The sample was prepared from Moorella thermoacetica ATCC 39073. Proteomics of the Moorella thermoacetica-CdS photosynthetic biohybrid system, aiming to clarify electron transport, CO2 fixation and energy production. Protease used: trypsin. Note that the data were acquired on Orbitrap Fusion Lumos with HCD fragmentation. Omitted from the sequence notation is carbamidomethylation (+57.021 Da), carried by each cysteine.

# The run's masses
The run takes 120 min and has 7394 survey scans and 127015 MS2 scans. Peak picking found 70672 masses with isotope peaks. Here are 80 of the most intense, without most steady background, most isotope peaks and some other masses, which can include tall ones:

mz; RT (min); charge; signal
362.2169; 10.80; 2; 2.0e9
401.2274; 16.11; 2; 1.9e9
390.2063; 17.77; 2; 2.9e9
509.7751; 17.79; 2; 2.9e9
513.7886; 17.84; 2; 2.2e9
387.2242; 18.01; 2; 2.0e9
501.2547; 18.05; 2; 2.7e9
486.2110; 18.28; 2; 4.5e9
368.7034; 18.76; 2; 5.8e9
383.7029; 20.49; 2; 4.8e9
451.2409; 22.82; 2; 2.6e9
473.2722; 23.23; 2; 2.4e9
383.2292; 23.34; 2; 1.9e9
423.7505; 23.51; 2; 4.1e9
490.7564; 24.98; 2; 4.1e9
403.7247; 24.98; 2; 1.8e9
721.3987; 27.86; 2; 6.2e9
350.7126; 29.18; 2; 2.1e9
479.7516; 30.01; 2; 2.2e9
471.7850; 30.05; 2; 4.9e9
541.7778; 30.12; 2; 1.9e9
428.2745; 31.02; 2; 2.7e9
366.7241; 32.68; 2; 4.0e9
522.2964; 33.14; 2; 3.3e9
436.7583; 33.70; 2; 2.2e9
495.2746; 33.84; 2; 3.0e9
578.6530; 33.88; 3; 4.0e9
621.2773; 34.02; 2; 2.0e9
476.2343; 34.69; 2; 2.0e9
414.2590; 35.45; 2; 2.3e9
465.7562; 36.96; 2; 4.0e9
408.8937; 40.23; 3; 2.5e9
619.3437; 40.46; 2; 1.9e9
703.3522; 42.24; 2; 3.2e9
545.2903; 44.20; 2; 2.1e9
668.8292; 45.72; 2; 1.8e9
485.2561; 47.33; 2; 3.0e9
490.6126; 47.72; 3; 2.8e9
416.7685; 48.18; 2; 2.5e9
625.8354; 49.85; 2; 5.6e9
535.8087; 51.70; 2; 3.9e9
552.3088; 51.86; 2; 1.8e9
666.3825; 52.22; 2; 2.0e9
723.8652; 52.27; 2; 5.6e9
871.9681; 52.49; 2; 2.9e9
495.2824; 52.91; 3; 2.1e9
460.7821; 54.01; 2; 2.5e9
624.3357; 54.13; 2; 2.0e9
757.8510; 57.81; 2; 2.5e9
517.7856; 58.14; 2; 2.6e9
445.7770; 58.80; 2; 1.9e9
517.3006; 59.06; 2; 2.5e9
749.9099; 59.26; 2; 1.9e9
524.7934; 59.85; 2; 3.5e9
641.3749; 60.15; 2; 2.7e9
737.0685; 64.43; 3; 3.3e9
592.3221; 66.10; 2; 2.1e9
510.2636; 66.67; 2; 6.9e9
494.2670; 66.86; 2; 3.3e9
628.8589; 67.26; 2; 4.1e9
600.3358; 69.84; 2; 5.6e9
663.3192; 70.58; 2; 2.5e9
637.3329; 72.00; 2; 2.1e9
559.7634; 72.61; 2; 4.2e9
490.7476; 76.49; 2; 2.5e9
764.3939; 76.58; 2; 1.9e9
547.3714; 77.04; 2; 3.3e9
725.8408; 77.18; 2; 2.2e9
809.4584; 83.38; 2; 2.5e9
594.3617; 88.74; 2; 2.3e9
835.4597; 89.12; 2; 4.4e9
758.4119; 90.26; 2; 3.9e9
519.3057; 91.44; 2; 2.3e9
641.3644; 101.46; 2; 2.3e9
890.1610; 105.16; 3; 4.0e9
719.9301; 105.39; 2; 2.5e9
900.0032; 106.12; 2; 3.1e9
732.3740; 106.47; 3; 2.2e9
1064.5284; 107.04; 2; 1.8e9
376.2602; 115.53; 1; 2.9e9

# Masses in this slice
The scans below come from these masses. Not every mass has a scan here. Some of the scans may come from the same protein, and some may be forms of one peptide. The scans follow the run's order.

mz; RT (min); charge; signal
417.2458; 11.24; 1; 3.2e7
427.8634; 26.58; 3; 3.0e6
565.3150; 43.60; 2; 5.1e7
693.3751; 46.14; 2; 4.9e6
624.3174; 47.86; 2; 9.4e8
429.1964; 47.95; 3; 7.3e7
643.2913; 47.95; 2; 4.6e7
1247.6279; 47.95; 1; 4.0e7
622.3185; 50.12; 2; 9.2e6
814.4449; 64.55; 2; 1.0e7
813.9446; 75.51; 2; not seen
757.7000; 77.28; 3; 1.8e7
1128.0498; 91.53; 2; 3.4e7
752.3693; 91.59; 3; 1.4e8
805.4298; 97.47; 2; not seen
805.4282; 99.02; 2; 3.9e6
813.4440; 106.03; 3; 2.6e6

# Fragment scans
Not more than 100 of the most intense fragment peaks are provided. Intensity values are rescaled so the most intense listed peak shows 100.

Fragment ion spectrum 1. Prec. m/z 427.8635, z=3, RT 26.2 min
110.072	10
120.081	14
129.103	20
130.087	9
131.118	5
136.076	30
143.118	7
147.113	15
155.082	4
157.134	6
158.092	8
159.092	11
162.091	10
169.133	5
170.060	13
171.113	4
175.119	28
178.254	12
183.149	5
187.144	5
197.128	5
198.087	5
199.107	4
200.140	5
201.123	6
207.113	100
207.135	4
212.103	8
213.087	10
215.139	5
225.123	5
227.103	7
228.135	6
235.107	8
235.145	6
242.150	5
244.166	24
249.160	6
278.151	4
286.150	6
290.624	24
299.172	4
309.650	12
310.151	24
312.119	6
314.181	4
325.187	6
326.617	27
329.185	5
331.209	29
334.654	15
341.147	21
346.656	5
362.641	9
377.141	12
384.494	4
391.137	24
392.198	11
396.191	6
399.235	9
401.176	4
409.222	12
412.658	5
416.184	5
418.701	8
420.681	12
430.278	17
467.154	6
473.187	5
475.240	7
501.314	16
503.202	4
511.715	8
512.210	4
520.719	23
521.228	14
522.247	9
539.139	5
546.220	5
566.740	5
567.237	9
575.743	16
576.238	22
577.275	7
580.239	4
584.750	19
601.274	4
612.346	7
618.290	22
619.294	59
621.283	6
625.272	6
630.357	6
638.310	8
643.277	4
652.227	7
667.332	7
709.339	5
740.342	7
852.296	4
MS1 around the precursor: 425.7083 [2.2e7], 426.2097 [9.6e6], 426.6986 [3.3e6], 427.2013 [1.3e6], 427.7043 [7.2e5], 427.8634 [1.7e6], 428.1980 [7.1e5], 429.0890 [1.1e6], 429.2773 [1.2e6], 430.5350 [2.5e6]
Ion assignments: 175.12 y1 | 331.21 y3 | 430.28 y4 | 501.31 y5 | 630.36 y6 | 420.68 y8++ | 520.72 y10++ | 584.75 y11++ | 242.15 b2 | 652.23 b6 | 852.30 b8 | 158.09 y1-NH3 | 314.18 y3-NH3 | 612.35 y6-H2O | 511.72 y10-H2O++ | 512.21 y10-NH3++ | 575.74 y11-H2O++ | 576.24 y11-NH3++ | 225.12 b2-NH3 | 228.14 AVG internal
Proposed sequence: IQAEGDEAVGVR with a calcium ion in place of two protons (+37.947 Da); the site is not settled
P(correct): 90%
Source protein: Chaperonin GroEL 1 (groEL1, Q2RL13)

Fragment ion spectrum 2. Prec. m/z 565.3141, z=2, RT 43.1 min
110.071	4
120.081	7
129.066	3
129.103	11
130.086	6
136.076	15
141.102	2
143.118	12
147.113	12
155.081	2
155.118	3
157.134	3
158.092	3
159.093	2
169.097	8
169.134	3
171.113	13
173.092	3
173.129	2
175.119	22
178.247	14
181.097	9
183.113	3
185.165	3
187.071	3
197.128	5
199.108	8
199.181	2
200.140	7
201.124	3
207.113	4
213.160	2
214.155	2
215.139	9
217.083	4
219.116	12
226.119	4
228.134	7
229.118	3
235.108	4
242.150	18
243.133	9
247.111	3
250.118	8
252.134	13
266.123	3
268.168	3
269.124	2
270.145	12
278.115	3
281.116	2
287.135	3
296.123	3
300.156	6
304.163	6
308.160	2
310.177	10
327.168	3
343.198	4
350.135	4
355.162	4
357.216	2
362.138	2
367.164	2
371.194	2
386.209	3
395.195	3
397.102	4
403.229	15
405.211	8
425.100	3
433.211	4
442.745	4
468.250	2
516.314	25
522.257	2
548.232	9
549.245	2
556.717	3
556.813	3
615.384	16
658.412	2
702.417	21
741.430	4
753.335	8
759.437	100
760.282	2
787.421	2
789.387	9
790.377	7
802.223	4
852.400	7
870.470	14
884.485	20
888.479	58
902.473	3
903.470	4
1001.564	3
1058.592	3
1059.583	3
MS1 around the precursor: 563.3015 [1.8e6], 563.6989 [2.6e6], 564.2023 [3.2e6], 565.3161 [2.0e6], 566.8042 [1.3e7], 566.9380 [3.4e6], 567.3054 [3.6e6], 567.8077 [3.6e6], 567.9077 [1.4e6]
Ion assignments: 175.12 y1 | 304.16 y2 | 403.23 y3 | 516.31 y4 | 615.38 y5 | 702.42 y6 | 759.44 y7 | 888.48 y8 | 1001.56 y9 | 1058.59 y10 | 129.07 b2 | 242.15 b3 | 371.19 b4 | 158.09 y1-NH3 | 287.14 y2-NH3 | 343.20 y6-NH3++ | 741.43 y7-H2O | 870.47 y8-H2O | 214.16 a3 | 143.12 GL-CO internal | 171.11 GL internal | 185.17 VI-CO internal | 187.07 EG internal | 201.12 VE-CO internal | 213.16 VI internal | 215.14 LE-CO internal | 229.12 VE internal | 243.13 LE internal | 300.16 GLE internal | 357.22 GSVI internal
Proposed sequence: AGLEGSVIVER
P(correct): 99%
Source protein: Chaperonin GroEL 1 (groEL1, Q2RL13)

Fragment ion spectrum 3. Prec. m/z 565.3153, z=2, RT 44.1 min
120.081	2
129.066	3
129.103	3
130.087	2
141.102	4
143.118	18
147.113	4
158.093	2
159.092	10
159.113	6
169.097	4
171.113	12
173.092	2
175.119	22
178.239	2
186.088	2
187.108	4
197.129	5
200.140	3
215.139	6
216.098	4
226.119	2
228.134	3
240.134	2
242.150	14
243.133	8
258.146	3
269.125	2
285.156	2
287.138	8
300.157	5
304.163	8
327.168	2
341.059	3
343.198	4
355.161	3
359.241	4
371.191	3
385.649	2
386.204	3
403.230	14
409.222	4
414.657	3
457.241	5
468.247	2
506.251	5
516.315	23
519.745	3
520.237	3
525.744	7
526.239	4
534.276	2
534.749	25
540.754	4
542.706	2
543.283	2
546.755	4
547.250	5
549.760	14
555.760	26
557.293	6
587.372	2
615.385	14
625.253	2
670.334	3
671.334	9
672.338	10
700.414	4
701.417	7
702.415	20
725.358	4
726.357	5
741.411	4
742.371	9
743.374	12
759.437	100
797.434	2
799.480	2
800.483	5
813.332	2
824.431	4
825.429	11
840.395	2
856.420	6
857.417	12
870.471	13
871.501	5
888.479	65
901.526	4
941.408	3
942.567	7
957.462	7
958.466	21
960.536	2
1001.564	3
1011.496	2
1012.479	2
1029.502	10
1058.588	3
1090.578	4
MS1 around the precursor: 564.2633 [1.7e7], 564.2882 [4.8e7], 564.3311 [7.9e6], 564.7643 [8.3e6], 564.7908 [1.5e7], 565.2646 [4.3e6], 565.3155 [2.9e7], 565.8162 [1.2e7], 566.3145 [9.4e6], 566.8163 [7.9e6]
The same precursor as scan 2. Recurring here: that scan's y3, y4, y5, y6, y7, y8, y9 and y10.
Ion assignments: 175.12 y1 | 304.16 y2 | 403.23 y3 | 516.32 y4 | 615.39 y5 | 702.42 y6 | 759.44 y7 | 888.48 y8 | 1001.56 y9 | 1058.59 y10 | 129.07 b2 | 242.15 b3 | 371.19 b4 | 158.09 y1-NH3 | 287.14 y2-NH3 | 386.20 y3-NH3 | 343.20 y6-NH3++ | 870.47 y8-H2O | 143.12 GL-CO internal | 159.11 SV-CO internal | 169.10 SV-H2O internal | 171.11 GL internal | 187.11 SV internal | 215.14 LE-CO internal | 243.13 LE internal | 300.16 GLE internal
Proposed sequence: AGLEGSVIVER
P(correct): 99%
Source protein: Chaperonin GroEL 1 (groEL1, Q2RL13)

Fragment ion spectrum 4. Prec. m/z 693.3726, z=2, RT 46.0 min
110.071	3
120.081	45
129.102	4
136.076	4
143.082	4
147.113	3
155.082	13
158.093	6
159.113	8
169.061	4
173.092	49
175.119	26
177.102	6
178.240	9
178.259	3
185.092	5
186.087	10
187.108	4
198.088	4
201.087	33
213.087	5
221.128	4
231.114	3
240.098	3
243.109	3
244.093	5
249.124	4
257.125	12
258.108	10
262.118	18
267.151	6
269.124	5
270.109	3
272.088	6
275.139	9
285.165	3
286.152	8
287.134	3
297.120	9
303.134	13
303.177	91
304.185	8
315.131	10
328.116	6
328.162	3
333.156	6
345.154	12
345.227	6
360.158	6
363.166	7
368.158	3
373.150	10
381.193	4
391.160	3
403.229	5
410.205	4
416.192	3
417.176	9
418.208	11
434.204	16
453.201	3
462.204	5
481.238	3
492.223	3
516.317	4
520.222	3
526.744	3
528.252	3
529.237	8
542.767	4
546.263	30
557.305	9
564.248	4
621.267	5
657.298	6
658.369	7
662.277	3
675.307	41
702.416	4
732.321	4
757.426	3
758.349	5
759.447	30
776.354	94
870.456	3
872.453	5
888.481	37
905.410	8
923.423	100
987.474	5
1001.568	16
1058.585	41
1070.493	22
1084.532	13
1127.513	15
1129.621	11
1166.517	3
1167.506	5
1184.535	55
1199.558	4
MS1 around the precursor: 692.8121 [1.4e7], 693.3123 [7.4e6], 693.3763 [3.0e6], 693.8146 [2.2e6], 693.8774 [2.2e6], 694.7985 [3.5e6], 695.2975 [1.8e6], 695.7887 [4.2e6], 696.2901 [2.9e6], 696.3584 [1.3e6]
Compared with scan 3, this peptide measures about 256.11 Da heavier. Shared peaks include scan 3's y1, y3, y4, y6, y8, y9 and y10.
Ion assignments: 175.12 y1 | 403.23 y3 | 516.32 y4 | 702.42 y6 | 888.48 y8 | 1001.57 y9 | 1058.59 y10 | 1129.62 y11 | 143.08 b2 | 257.13 b3 | 328.16 b4 | 158.09 y1-NH3 | 286.15 y2-H2O | 287.13 y2-NH3 | 240.10 b3-NH3 | 368.16 b5-NH3 | 481.24 b6-NH3
Proposed sequence: AANAGLEGSVIVER
P(correct): 99%
Source protein: Chaperonin GroEL 1 (groEL1, Q2RL13)

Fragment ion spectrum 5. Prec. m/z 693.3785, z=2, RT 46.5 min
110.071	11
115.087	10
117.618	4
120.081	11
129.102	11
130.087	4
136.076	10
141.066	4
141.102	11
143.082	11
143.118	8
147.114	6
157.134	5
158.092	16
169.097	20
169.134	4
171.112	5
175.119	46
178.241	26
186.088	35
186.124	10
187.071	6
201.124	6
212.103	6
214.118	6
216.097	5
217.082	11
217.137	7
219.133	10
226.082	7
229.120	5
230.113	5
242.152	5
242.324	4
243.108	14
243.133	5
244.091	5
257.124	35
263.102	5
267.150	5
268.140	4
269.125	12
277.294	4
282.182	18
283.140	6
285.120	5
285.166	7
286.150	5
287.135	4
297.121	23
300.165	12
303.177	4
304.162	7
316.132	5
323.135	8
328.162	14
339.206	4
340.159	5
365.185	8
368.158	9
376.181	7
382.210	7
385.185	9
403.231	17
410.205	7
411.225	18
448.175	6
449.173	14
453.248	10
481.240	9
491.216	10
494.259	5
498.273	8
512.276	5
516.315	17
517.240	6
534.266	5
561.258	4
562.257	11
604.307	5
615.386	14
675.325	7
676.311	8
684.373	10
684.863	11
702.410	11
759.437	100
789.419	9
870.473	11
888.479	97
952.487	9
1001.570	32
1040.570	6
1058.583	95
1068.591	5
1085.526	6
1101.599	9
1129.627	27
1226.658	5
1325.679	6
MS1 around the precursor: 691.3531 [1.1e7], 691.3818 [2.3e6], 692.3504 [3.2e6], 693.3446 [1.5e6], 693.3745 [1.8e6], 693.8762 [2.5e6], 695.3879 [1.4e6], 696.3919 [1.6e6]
Same precursor as scan 4. Recurring here: scan 4's y1, y3, y4, y6, y8, y9, y10 and y11.
Ion assignments: 175.12 y1 | 304.16 y2 | 403.23 y3 | 516.32 y4 | 615.39 y5 | 702.41 y6 | 759.44 y7 | 888.48 y8 | 1001.57 y9 | 1058.58 y10 | 1129.63 y11 | 143.08 b2 | 257.12 b3 | 328.16 b4 | 385.19 b5 | 498.27 b6 | 158.09 y1-NH3 | 286.15 y2-H2O | 287.14 y2-NH3 | 870.47 y8-H2O | 1040.57 y10-H2O | 368.16 b5-NH3 | 481.24 b6-NH3 | 115.09 a2 | 300.17 a4 | 684.37 parent-H2O++ | 684.86 parent-NH3++ | 143.12 GL-CO internal | 171.11 GL internal | 186.09 AN internal | 187.07 EG internal | 201.12 VE-CO internal | 229.12 VE internal | 242.15 AGL internal | 243.11 NAG internal | 243.13 LE internal
Proposed sequence: AANAGLEGSVIVER
P(correct): 90%
Source protein: Chaperonin GroEL 1 (groEL1, Q2RL13)

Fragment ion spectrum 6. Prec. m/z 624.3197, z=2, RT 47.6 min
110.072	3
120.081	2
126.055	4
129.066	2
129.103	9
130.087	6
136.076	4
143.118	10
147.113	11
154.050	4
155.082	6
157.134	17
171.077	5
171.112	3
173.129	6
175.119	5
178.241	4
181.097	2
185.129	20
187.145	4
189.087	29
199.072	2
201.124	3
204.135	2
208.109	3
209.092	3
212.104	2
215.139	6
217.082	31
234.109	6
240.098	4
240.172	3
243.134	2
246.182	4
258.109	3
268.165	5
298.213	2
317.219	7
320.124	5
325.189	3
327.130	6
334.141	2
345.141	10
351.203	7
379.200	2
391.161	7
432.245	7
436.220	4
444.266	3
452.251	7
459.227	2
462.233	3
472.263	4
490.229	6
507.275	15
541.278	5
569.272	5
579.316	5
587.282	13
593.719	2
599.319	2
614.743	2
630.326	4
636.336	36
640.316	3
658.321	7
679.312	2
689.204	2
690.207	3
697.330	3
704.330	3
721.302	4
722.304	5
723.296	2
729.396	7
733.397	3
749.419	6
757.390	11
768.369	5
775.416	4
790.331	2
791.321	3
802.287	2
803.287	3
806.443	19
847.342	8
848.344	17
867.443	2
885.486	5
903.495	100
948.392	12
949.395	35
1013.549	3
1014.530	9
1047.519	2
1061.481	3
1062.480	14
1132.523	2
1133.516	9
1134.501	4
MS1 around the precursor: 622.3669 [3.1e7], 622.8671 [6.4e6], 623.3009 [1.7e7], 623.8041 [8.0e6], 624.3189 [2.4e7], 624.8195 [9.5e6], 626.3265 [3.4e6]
Ion assignments: 147.11 y1 | 246.18 y2 | 317.22 y3 | 432.25 y4 | 579.32 y5 | 636.34 y6 | 749.42 y7 | 806.44 y8 | 903.50 y9 | 452.25 y9++ | 217.08 b2 | 345.14 b3 | 129.10 y1-H2O | 130.09 y1-NH3 | 885.49 y9-H2O | 1013.55 y10-H2O | 1014.53 y10-NH3 | 507.28 y10-H2O++ | 199.07 b2-H2O | 327.13 b3-H2O | 189.09 a2 | 143.12 GI-CO internal | 155.08 PG internal | 171.11 GI internal | 240.10 EQ-H2O internal | 258.11 EQ internal | 268.17 PGI internal | 320.12 GFD internal | 325.19 PGIG internal | 334.14 FDA internal | 391.16 GFDA internal | 587.28 PGIGFD internal | 120.08 F immonium
Proposed sequence: SEQPGIGFDAVK
P(correct): 99%
Source protein: Chaperonin GroEL 1 (groEL1, Q2RL13)

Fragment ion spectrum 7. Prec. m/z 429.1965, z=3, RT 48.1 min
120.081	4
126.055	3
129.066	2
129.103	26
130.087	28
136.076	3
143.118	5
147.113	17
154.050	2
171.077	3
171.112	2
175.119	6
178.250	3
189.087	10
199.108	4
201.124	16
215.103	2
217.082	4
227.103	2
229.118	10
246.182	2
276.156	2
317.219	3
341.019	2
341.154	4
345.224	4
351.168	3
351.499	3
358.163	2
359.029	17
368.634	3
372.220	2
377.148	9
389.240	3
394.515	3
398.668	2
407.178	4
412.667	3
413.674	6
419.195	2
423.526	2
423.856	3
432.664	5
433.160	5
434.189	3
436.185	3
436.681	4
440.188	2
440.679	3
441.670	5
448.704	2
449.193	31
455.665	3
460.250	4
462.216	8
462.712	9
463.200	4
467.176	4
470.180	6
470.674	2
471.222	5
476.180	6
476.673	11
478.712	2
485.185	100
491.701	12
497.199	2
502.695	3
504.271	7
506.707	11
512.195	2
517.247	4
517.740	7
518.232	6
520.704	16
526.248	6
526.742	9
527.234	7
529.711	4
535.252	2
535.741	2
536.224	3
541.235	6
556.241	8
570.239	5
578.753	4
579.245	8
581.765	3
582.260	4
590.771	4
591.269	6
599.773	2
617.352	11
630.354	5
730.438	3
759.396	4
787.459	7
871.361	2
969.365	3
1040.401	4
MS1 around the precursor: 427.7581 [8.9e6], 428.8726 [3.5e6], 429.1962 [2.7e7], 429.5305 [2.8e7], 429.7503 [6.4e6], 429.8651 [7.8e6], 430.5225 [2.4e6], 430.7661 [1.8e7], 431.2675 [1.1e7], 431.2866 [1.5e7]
Against scan 6, this peptide measures about 37.94 Da heavier. The peaks in common include scan 6's b2, y1, y2 and y3. Moved by the same mass, divided by the ion's charge: that scan's y9++ to 471.22.
Ion assignments: 147.11 y1 | 246.18 y2 | 317.22 y3 | 471.22 y9++ | 535.25 y10++ | 599.77 y11++ | 217.08 b2 | 969.37 b9 | 1040.40 b10 | 129.10 y1-H2O | 130.09 y1-NH3 | 462.22 y9-H2O++ | 462.71 y9-NH3++ | 526.25 y10-H2O++ | 526.74 y10-NH3++ | 590.77 y11-H2O++ | 189.09 a2 | 120.08 F immonium
Proposed sequence: SEQPGIGFDAVK plus a calcium ion in place of two protons (+37.947 Da), site not determined
P(correct): 90%
Source protein: Chaperonin GroEL 1 (groEL1, Q2RL13)

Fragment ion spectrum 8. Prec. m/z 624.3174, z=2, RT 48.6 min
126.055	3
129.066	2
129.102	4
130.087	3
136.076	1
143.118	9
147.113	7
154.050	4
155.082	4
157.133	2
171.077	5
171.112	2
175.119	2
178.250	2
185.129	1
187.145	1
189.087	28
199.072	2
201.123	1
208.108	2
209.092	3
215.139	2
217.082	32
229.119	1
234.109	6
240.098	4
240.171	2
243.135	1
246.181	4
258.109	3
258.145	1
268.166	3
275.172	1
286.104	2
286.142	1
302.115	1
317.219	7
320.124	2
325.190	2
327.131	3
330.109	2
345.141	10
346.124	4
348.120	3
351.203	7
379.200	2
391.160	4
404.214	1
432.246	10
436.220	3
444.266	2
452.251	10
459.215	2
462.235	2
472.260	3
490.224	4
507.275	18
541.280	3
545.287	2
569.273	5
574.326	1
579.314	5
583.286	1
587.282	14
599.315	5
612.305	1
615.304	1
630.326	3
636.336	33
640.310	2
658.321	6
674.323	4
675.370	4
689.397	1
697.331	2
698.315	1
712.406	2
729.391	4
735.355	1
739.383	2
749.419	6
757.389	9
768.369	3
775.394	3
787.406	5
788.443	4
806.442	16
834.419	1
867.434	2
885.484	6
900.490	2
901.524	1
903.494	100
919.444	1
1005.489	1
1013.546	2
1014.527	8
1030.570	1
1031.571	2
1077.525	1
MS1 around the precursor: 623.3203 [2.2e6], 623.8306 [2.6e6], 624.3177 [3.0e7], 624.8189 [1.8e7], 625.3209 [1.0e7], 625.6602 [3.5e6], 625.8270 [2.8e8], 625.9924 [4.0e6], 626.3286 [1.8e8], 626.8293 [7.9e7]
The same precursor as scan 6. Shared peaks include that scan's y3, y4, y5, y6, y7, y8, y9 and y9++.
Ion assignments: 147.11 y1 | 246.18 y2 | 317.22 y3 | 432.25 y4 | 579.31 y5 | 636.34 y6 | 749.42 y7 | 806.44 y8 | 903.49 y9 | 452.25 y9++ | 217.08 b2 | 345.14 b3 | 612.31 b6 | 129.10 y1-H2O | 130.09 y1-NH3 | 885.48 y9-H2O | 1013.55 y10-H2O | 1014.53 y10-NH3 | 507.28 y10-H2O++ | 199.07 b2-H2O | 327.13 b3-H2O | 189.09 a2 | 143.12 GI-CO internal | 155.08 PG internal | 171.11 GI internal | 240.10 EQ-H2O internal | 258.11 EQ internal | 268.17 PGI internal | 286.14 DAV internal | 320.12 GFD internal | 325.19 PGIG internal | 391.16 GFDA internal | 587.28 PGIGFD internal
Proposed sequence: SEQPGIGFDAVK
P(correct): 99%
Source protein: Chaperonin GroEL 1 (groEL1, Q2RL13)

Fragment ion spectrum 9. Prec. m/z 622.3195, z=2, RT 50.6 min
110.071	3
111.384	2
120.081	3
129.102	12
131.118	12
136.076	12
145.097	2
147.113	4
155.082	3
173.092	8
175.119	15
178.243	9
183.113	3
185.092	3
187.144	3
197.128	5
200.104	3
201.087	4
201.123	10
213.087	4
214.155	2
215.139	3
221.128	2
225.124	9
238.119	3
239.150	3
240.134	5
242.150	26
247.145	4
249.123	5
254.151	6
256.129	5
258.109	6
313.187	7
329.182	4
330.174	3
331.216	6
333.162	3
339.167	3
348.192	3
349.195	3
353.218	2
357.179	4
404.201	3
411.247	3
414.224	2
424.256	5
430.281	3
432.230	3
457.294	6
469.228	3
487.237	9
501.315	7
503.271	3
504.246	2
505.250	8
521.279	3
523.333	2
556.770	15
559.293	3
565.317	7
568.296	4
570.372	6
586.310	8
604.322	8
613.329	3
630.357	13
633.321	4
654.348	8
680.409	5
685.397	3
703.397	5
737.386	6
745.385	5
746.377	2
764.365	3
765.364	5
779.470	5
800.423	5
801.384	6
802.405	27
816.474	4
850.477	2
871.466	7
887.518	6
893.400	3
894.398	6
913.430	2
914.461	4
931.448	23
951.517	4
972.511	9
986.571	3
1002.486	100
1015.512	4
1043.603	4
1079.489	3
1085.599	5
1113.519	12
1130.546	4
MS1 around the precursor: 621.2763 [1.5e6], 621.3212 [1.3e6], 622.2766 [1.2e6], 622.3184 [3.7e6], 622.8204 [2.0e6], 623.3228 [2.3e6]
Against scan 1, the neutral mass is about 37.94 Da lighter. Shared peaks include scan 1's b2, y1, y4, y5 and y6.
Ion assignments: 175.12 y1 | 430.28 y4 | 501.32 y5 | 630.36 y6 | 745.39 y7 | 802.41 y8 | 931.45 y9 | 1002.49 y10 | 1130.55 y11 | 242.15 b2 | 313.19 b3 | 913.43 b9 | 613.33 y6-NH3 | 1113.52 y11-NH3 | 556.77 y11-H2O++ | 225.12 b2-NH3 | 214.16 a2 | 173.09 AE-CO internal | 200.10 QA internal | 201.09 AE internal | 258.11 AEG internal | 357.18 EAVG internal
Proposed sequence: IQAEGDEAVGVR
P(correct): 99%
Source protein: Chaperonin GroEL 1 (groEL1, Q2RL13)
Probable second peptide in the scan: KQPGVVAVLTADDIPGKR/3 at m/z 622.03, with 570.37 y5 | 680.41 b7 | 685.40 y6 | 800.42 y7 | 871.47 y8 | 972.51 y9 | 1085.60 y10

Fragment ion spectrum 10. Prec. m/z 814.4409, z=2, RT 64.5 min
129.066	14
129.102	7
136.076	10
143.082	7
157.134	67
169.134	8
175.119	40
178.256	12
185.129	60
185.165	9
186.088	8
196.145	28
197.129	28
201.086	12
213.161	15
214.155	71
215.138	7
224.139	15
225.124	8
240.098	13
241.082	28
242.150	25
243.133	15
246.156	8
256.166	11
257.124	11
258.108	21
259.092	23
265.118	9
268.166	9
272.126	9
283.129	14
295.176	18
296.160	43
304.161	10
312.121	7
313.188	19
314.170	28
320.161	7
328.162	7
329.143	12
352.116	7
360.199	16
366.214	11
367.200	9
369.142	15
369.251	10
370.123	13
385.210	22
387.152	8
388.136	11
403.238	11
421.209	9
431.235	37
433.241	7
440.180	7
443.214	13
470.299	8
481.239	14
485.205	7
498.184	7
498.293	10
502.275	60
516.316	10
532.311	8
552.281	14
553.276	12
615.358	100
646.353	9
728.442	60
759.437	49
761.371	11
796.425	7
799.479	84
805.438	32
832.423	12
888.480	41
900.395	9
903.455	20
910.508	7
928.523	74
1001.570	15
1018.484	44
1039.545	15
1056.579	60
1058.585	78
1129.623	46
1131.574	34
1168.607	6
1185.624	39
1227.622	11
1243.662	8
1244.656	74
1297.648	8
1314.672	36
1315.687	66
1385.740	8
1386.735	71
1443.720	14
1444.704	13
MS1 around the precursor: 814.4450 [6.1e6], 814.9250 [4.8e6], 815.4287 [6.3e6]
Compared with scan 5, this peptide measures about 242.12 Da heavier. Recurring here: that scan's y1, y2, y4, y7, y8, y9, y10 and y11.
Ion assignments: 175.12 y1 | 304.16 y2 | 516.32 y4 | 759.44 y7 | 888.48 y8 | 1001.57 y9 | 1058.59 y10 | 1129.62 y11 | 1244.66 y12 | 1315.69 y13 | 1386.74 y14 | 242.15 b2 | 313.19 b3 | 1227.62 y12-NH3 | 224.14 b2-H2O | 225.12 b2-NH3 | 295.18 b3-H2O | 296.16 b3-NH3 | 366.21 b4-H2O | 367.20 b4-NH3 | 481.24 b5-H2O | 552.28 b6-H2O | 214.16 a2 | 805.44 parent-H2O++ | 256.17 IAA internal | 258.11 AAN[+0.9840] internal
Proposed sequence: QIAAN[+0.9840]AGLEGSVIVER
P(correct): 99%
Source protein: Chaperonin GroEL 1 (groEL1, Q2RL13)

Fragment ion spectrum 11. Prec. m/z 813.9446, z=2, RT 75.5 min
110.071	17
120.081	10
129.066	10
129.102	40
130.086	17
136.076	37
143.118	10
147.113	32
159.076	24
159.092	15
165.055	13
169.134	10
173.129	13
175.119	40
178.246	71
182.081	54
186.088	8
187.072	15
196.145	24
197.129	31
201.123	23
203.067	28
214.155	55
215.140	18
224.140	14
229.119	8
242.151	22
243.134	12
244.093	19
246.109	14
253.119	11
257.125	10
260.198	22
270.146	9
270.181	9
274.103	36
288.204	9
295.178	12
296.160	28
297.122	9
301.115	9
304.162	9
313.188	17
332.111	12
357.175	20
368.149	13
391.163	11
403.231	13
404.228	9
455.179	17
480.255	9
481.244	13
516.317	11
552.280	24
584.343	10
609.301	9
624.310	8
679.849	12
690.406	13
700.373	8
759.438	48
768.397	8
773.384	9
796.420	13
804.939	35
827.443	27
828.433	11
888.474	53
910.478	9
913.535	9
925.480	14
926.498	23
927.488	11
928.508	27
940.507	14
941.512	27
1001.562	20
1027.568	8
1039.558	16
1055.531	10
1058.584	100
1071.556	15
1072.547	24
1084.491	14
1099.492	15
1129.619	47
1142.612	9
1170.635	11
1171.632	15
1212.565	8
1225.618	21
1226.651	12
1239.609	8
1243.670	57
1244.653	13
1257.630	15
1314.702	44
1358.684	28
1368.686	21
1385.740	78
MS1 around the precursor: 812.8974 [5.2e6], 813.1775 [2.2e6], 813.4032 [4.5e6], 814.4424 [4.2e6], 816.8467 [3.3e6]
Relative to scan 10, this peptide measures about 0.99 Da lighter. Recurring here: scan 10's y1, y2, y4, y7, y8, y9, y10 and y11. Moved by the same mass: that scan's y12 to 1243.67, y13 to 1314.70, y14 to 1385.74.
Ion assignments: 175.12 y1 | 304.16 y2 | 403.23 y3 | 516.32 y4 | 759.44 y7 | 888.47 y8 | 1001.56 y9 | 1058.58 y10 | 1129.62 y11 | 1243.67 y12 | 1314.70 y13 | 1385.74 y14 | 242.15 b2 | 313.19 b3 | 925.48 b10 | 1226.65 y12-NH3 | 224.14 b2-H2O | 295.18 b3-H2O | 296.16 b3-NH3 | 480.26 b5-H2O | 481.24 b5-NH3 | 552.28 b6-NH3 | 609.30 b7-NH3 | 214.16 a2 | 804.94 parent-H2O++ | 257.13 AAN internal | 274.10 EGS internal | 357.18 GLEG internal
Proposed sequence: QIAANAGLEGSVIVER
P(correct): 99%
Source protein: Chaperonin GroEL 1 (groEL1, Q2RL13)

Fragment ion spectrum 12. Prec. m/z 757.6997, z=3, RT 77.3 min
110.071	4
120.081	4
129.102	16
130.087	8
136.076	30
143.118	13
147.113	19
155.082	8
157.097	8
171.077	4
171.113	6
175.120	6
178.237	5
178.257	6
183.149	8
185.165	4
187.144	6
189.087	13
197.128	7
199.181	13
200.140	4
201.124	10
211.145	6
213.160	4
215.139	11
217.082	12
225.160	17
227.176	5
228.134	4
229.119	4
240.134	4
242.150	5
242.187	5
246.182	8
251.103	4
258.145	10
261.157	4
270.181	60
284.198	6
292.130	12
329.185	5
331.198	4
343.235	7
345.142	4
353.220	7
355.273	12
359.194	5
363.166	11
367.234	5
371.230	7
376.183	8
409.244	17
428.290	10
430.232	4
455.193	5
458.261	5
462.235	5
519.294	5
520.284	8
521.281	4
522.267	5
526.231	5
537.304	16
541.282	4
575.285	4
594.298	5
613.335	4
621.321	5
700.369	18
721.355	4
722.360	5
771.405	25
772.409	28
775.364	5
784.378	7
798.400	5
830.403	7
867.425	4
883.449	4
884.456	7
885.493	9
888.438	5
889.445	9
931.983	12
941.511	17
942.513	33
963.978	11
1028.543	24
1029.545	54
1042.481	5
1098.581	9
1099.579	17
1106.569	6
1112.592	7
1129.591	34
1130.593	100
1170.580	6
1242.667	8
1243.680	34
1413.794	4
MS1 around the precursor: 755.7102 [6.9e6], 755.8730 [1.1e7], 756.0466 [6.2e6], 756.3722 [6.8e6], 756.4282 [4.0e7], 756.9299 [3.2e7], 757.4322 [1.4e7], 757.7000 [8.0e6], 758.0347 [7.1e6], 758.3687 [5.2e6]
Relative to scan 6, the neutral mass is about 1023.45 Da heavier. Shared peaks include that scan's b2, b3 and y1. Moved by the same mass, divided by the ion's charge: that scan's y9++ to 963.98 (y17++ here).
Ion assignments: 147.11 y1 | 522.27 y4 | 621.32 y5 | 784.38 y6 | 1042.48 y8 | 1170.58 y9 | 830.40 y14++ | 963.98 y17++ | 217.08 b2 | 345.14 b3 | 129.10 y1-H2O | 130.09 y1-NH3 | 242.19 y2-H2O | 343.24 y3-CH4SO | 458.26 y4-CH4SO | 1106.57 y9-CH4SO | 798.40 y14-CH4SO++ | 931.98 y17-CH4SO++ | 594.30 b6-H2O | 189.09 a2 | 120.08 F immonium | 136.08 Y immonium
Proposed sequence: SEQPGIGFDAVKEEYVDM[+15.9949]IK
P(correct): 90%
Source protein: Chaperonin GroEL 1 (groEL1, Q2RL13)
Probable second peptide in the scan: VGIITSGIAYQYVK/2 at m/z 756.43, with 157.10 b2 | 246.18 y2 | 270.18 b3 | 409.24 y3 | 537.30 y4 | 700.37 y5 | 771.41 y6 | 941.51 y8 | 1028.54 y9 | 1129.59 y10

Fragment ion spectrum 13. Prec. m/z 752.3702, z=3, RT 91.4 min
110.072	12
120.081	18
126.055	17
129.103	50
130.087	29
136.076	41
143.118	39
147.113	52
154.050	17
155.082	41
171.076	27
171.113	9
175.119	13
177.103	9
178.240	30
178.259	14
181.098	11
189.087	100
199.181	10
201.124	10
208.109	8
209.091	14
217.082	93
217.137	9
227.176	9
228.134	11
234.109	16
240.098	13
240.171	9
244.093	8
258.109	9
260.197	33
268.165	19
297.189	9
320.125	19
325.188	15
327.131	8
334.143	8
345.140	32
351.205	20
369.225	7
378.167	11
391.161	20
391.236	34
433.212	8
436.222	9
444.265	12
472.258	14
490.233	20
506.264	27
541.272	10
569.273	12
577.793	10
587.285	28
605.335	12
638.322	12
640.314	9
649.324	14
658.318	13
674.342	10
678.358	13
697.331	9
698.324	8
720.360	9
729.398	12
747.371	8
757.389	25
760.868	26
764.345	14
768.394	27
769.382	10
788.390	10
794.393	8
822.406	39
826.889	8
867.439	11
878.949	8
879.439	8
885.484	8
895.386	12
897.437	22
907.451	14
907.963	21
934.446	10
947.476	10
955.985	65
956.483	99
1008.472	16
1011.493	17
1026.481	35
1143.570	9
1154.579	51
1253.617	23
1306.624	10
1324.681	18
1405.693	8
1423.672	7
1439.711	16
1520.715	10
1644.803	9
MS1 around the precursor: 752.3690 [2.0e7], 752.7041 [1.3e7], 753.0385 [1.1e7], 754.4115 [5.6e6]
Compared with scan 12, the neutral mass is about 15.99 Da lighter. Shared peaks include that scan's b2, b3 and y1. Moved by the same mass, divided by the ion's charge: that scan's y5 to 605.34, y6 to 768.39, y8 to 1026.48, y9 to 1154.58, y14++ to 822.41.
Ion assignments: 147.11 y1 | 260.20 y2 | 391.24 y3 | 506.26 y4 | 605.34 y5 | 768.39 y6 | 897.44 y7 | 1026.48 y8 | 1154.58 y9 | 577.79 y9++ | 1324.68 y11 | 1439.71 y12 | 720.36 y12++ | 822.41 y14++ | 878.95 y15++ | 907.45 y16++ | 955.99 y17++ | 217.08 b2 | 345.14 b3 | 129.10 y1-H2O | 130.09 y1-NH3 | 1008.47 y8-H2O | 569.27 y9-NH3++ | 947.48 y17-NH3++ | 1011.49 y18-NH3++ | 327.13 b3-H2O | 189.09 a2 | 143.12 GI-CO internal | 155.08 PG internal | 171.11 GI internal | 228.13 GIG internal | 240.10 EQ-H2O internal | 258.11 EQ internal | 268.17 PGI internal | 320.13 GFD internal | 325.19 PGIG internal | 334.14 FDA internal | 378.17 YVD internal | 391.16 GFDA internal | 433.21 IGFD internal | 472.26 PGIGF internal | 587.29 PGIGFD internal | 120.08 F immonium | 136.08 Y immonium | 956.48 y17++ isotope
Proposed sequence: SEQPGIGFDAVKEEYVDMIK
P(correct): 99%
Source protein: Chaperonin GroEL 1 (groEL1, Q2RL13)

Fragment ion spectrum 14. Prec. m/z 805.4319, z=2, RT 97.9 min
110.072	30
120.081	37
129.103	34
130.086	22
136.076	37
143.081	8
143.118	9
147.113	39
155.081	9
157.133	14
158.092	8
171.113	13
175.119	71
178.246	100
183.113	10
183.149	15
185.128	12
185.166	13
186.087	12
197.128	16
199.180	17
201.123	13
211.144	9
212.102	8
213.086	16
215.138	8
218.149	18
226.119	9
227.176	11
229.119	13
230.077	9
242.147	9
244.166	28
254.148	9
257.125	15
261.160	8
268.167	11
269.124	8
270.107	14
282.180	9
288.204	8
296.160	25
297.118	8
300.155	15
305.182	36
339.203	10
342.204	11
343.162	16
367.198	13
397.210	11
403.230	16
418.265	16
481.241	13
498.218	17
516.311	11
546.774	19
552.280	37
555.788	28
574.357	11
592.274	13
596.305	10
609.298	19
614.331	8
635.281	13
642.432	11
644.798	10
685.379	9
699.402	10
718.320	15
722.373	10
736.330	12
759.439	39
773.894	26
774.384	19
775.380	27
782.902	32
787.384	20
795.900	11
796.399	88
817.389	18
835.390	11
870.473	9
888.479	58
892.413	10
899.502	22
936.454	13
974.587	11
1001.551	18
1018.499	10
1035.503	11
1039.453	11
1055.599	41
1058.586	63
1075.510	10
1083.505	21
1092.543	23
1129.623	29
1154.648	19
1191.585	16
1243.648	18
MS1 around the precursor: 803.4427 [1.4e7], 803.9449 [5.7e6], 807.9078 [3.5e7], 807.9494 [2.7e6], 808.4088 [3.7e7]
Relative to scan 11, this peptide measures about 17.03 Da lighter. Shared peaks include that scan's y3, y4, y7, y8, y9, y10, y11 and y12. Moved by the same mass: scan 11's b3 to 296.16.
Ion assignments: 175.12 y1 | 403.23 y3 | 516.31 y4 | 759.44 y7 | 888.48 y8 | 1001.55 y9 | 1058.59 y10 | 1129.62 y11 | 1243.65 y12 | 296.16 b3 | 367.20 b4 | 481.24 b5 | 552.28 b6 | 609.30 b7 | 722.37 b8 | 158.09 y1-NH3 | 685.38 y6-NH3 | 870.47 y8-H2O | 592.27 b7-NH3 | 197.13 a2 | 268.17 a3 | 339.20 a4 | 257.13 AAN internal | 300.16 GLE internal | 342.20 IVE internal
Proposed sequence: [-17.0265]-QIAANAGLEGSVIVER
P(correct): 99%
Source protein: Chaperonin GroEL 1 (groEL1, Q2RL13)

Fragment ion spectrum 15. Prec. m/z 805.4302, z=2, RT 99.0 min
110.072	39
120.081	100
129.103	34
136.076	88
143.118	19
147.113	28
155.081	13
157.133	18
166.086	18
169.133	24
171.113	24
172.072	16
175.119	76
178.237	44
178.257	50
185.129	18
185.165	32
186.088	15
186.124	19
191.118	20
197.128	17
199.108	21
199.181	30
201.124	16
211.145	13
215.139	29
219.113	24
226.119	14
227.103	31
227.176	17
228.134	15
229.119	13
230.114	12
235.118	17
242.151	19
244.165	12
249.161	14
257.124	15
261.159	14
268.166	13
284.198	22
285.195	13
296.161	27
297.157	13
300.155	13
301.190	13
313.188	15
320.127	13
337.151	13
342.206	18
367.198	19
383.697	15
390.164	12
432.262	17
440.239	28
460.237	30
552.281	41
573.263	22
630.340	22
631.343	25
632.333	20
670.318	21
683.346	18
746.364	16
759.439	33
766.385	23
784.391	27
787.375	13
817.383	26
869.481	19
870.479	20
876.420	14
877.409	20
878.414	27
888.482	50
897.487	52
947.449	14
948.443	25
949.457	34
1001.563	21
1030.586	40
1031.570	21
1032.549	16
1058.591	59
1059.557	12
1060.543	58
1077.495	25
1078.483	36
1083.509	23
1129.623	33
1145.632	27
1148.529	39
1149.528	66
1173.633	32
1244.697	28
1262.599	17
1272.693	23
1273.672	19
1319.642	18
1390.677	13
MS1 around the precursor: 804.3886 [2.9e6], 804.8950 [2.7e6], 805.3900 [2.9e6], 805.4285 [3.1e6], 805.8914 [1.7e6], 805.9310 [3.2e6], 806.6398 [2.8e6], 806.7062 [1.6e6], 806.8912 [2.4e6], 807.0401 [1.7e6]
Same precursor as scan 14. The peaks in common include that scan's b4, b6, y1, y7, y8, y9, y10 and y11.
Ion assignments: 175.12 y1 | 759.44 y7 | 888.48 y8 | 1001.56 y9 | 1058.59 y10 | 1129.62 y11 | 296.16 b3 | 367.20 b4 | 552.28 b6 | 870.48 y8-H2O | 197.13 a2 | 268.17 a3
Proposed sequence: [-17.0265]-QIAANAGLEGSVIVER
P(correct): 99%
Source protein: Chaperonin GroEL 1 (groEL1, Q2RL13)

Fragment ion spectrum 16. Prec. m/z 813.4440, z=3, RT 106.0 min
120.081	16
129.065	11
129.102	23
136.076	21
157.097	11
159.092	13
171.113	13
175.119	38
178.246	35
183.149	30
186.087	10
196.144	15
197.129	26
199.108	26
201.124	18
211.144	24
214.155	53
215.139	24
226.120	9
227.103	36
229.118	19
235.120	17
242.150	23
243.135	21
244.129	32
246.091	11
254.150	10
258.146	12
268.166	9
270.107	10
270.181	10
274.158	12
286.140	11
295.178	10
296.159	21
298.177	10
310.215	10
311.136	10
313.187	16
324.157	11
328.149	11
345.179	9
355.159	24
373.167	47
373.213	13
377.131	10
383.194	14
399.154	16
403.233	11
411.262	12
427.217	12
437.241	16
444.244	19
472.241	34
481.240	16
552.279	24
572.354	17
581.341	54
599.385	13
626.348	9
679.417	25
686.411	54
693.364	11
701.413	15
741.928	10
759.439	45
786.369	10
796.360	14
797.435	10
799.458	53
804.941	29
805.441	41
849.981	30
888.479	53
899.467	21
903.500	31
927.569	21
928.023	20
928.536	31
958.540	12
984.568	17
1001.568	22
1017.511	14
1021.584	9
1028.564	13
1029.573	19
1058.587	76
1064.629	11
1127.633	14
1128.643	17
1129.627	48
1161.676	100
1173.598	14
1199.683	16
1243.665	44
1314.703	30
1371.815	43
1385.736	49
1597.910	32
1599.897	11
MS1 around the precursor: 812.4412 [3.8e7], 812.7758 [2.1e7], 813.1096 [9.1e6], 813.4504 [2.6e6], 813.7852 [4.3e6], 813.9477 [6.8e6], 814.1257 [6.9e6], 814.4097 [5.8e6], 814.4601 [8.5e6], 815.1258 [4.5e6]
Ion assignments: 175.12 y1 | 403.23 y3 | 759.44 y7 | 888.48 y8 | 1001.57 y9 | 1058.59 y10 | 1129.63 y11 | 1243.67 y12 | 1314.70 y13 | 1385.74 y14 | 693.36 y14++ | 805.44 y16-H2O++ | 296.16 b3-H2O | 226.12 GSV-H2O internal | 242.15 AGL internal | 244.13 GSV internal
Proposed sequence: ALEEPLRQ[+0.9840]IAANAGLEGSVIVER as its M+2 isotope
P(correct): 70%
Lower-ranked matches: ALEEPLRQIAANAGLEGSVIVER as its M+3 isotope, probability 15%; ALEEPLRQIAAN[+0.9840]AGLEGSVIVER as its M+2 isotope, probability 5%
Either deamidation, or the instrument picked a heavier isotope.
Source protein: Chaperonin GroEL 1 (groEL1, Q2RL13)

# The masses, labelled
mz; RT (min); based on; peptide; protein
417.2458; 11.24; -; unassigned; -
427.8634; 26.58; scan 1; IQAEGDEAVGVR plus a calcium ion in place of two protons (+37.947 Da), site not determined; groEL1
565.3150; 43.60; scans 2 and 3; AGLEGSVIVER; groEL1
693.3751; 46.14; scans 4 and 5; AANAGLEGSVIVER; groEL1
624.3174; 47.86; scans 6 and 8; SEQPGIGFDAVK; groEL1
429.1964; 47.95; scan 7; SEQPGIGFDAVK, carrying a calcium ion in place of two protons (+37.947 Da) at an undetermined site; groEL1
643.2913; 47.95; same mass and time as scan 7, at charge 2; SEQPGIGFDAVK + a calcium ion in place of two protons (+37.947 Da) (site open); groEL1
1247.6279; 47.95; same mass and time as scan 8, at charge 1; SEQPGIGFDAVK; groEL1
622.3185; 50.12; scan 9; IQAEGDEAVGVR; groEL1
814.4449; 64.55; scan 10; QIAAN[+0.9840]AGLEGSVIVER; groEL1
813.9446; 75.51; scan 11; QIAANAGLEGSVIVER; groEL1
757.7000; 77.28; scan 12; SEQPGIGFDAVKEEYVDM[+15.9949]IK; groEL1
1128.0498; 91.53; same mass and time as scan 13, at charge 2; SEQPGIGFDAVKEEYVDMIK; groEL1
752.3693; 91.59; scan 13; SEQPGIGFDAVKEEYVDMIK; groEL1
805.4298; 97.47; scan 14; [-17.0265]-QIAANAGLEGSVIVER; groEL1
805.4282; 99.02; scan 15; [-17.0265]-QIAANAGLEGSVIVER; groEL1
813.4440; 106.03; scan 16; ALEEPLRQ[+0.9840]IAANAGLEGSVIVER as its M+2 isotope (uncertain); groEL1

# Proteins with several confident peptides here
- Scans 1, 2, 3, 4, 5, 6, 7, 8, 9, 10, 11, 12, 13, 14, 15 and 16: 7 peptides of Chaperonin GroEL 1 (groEL1, Q2RL13). These scans cover residues 428-439, 444-466 and 469-488 of its 539 residues.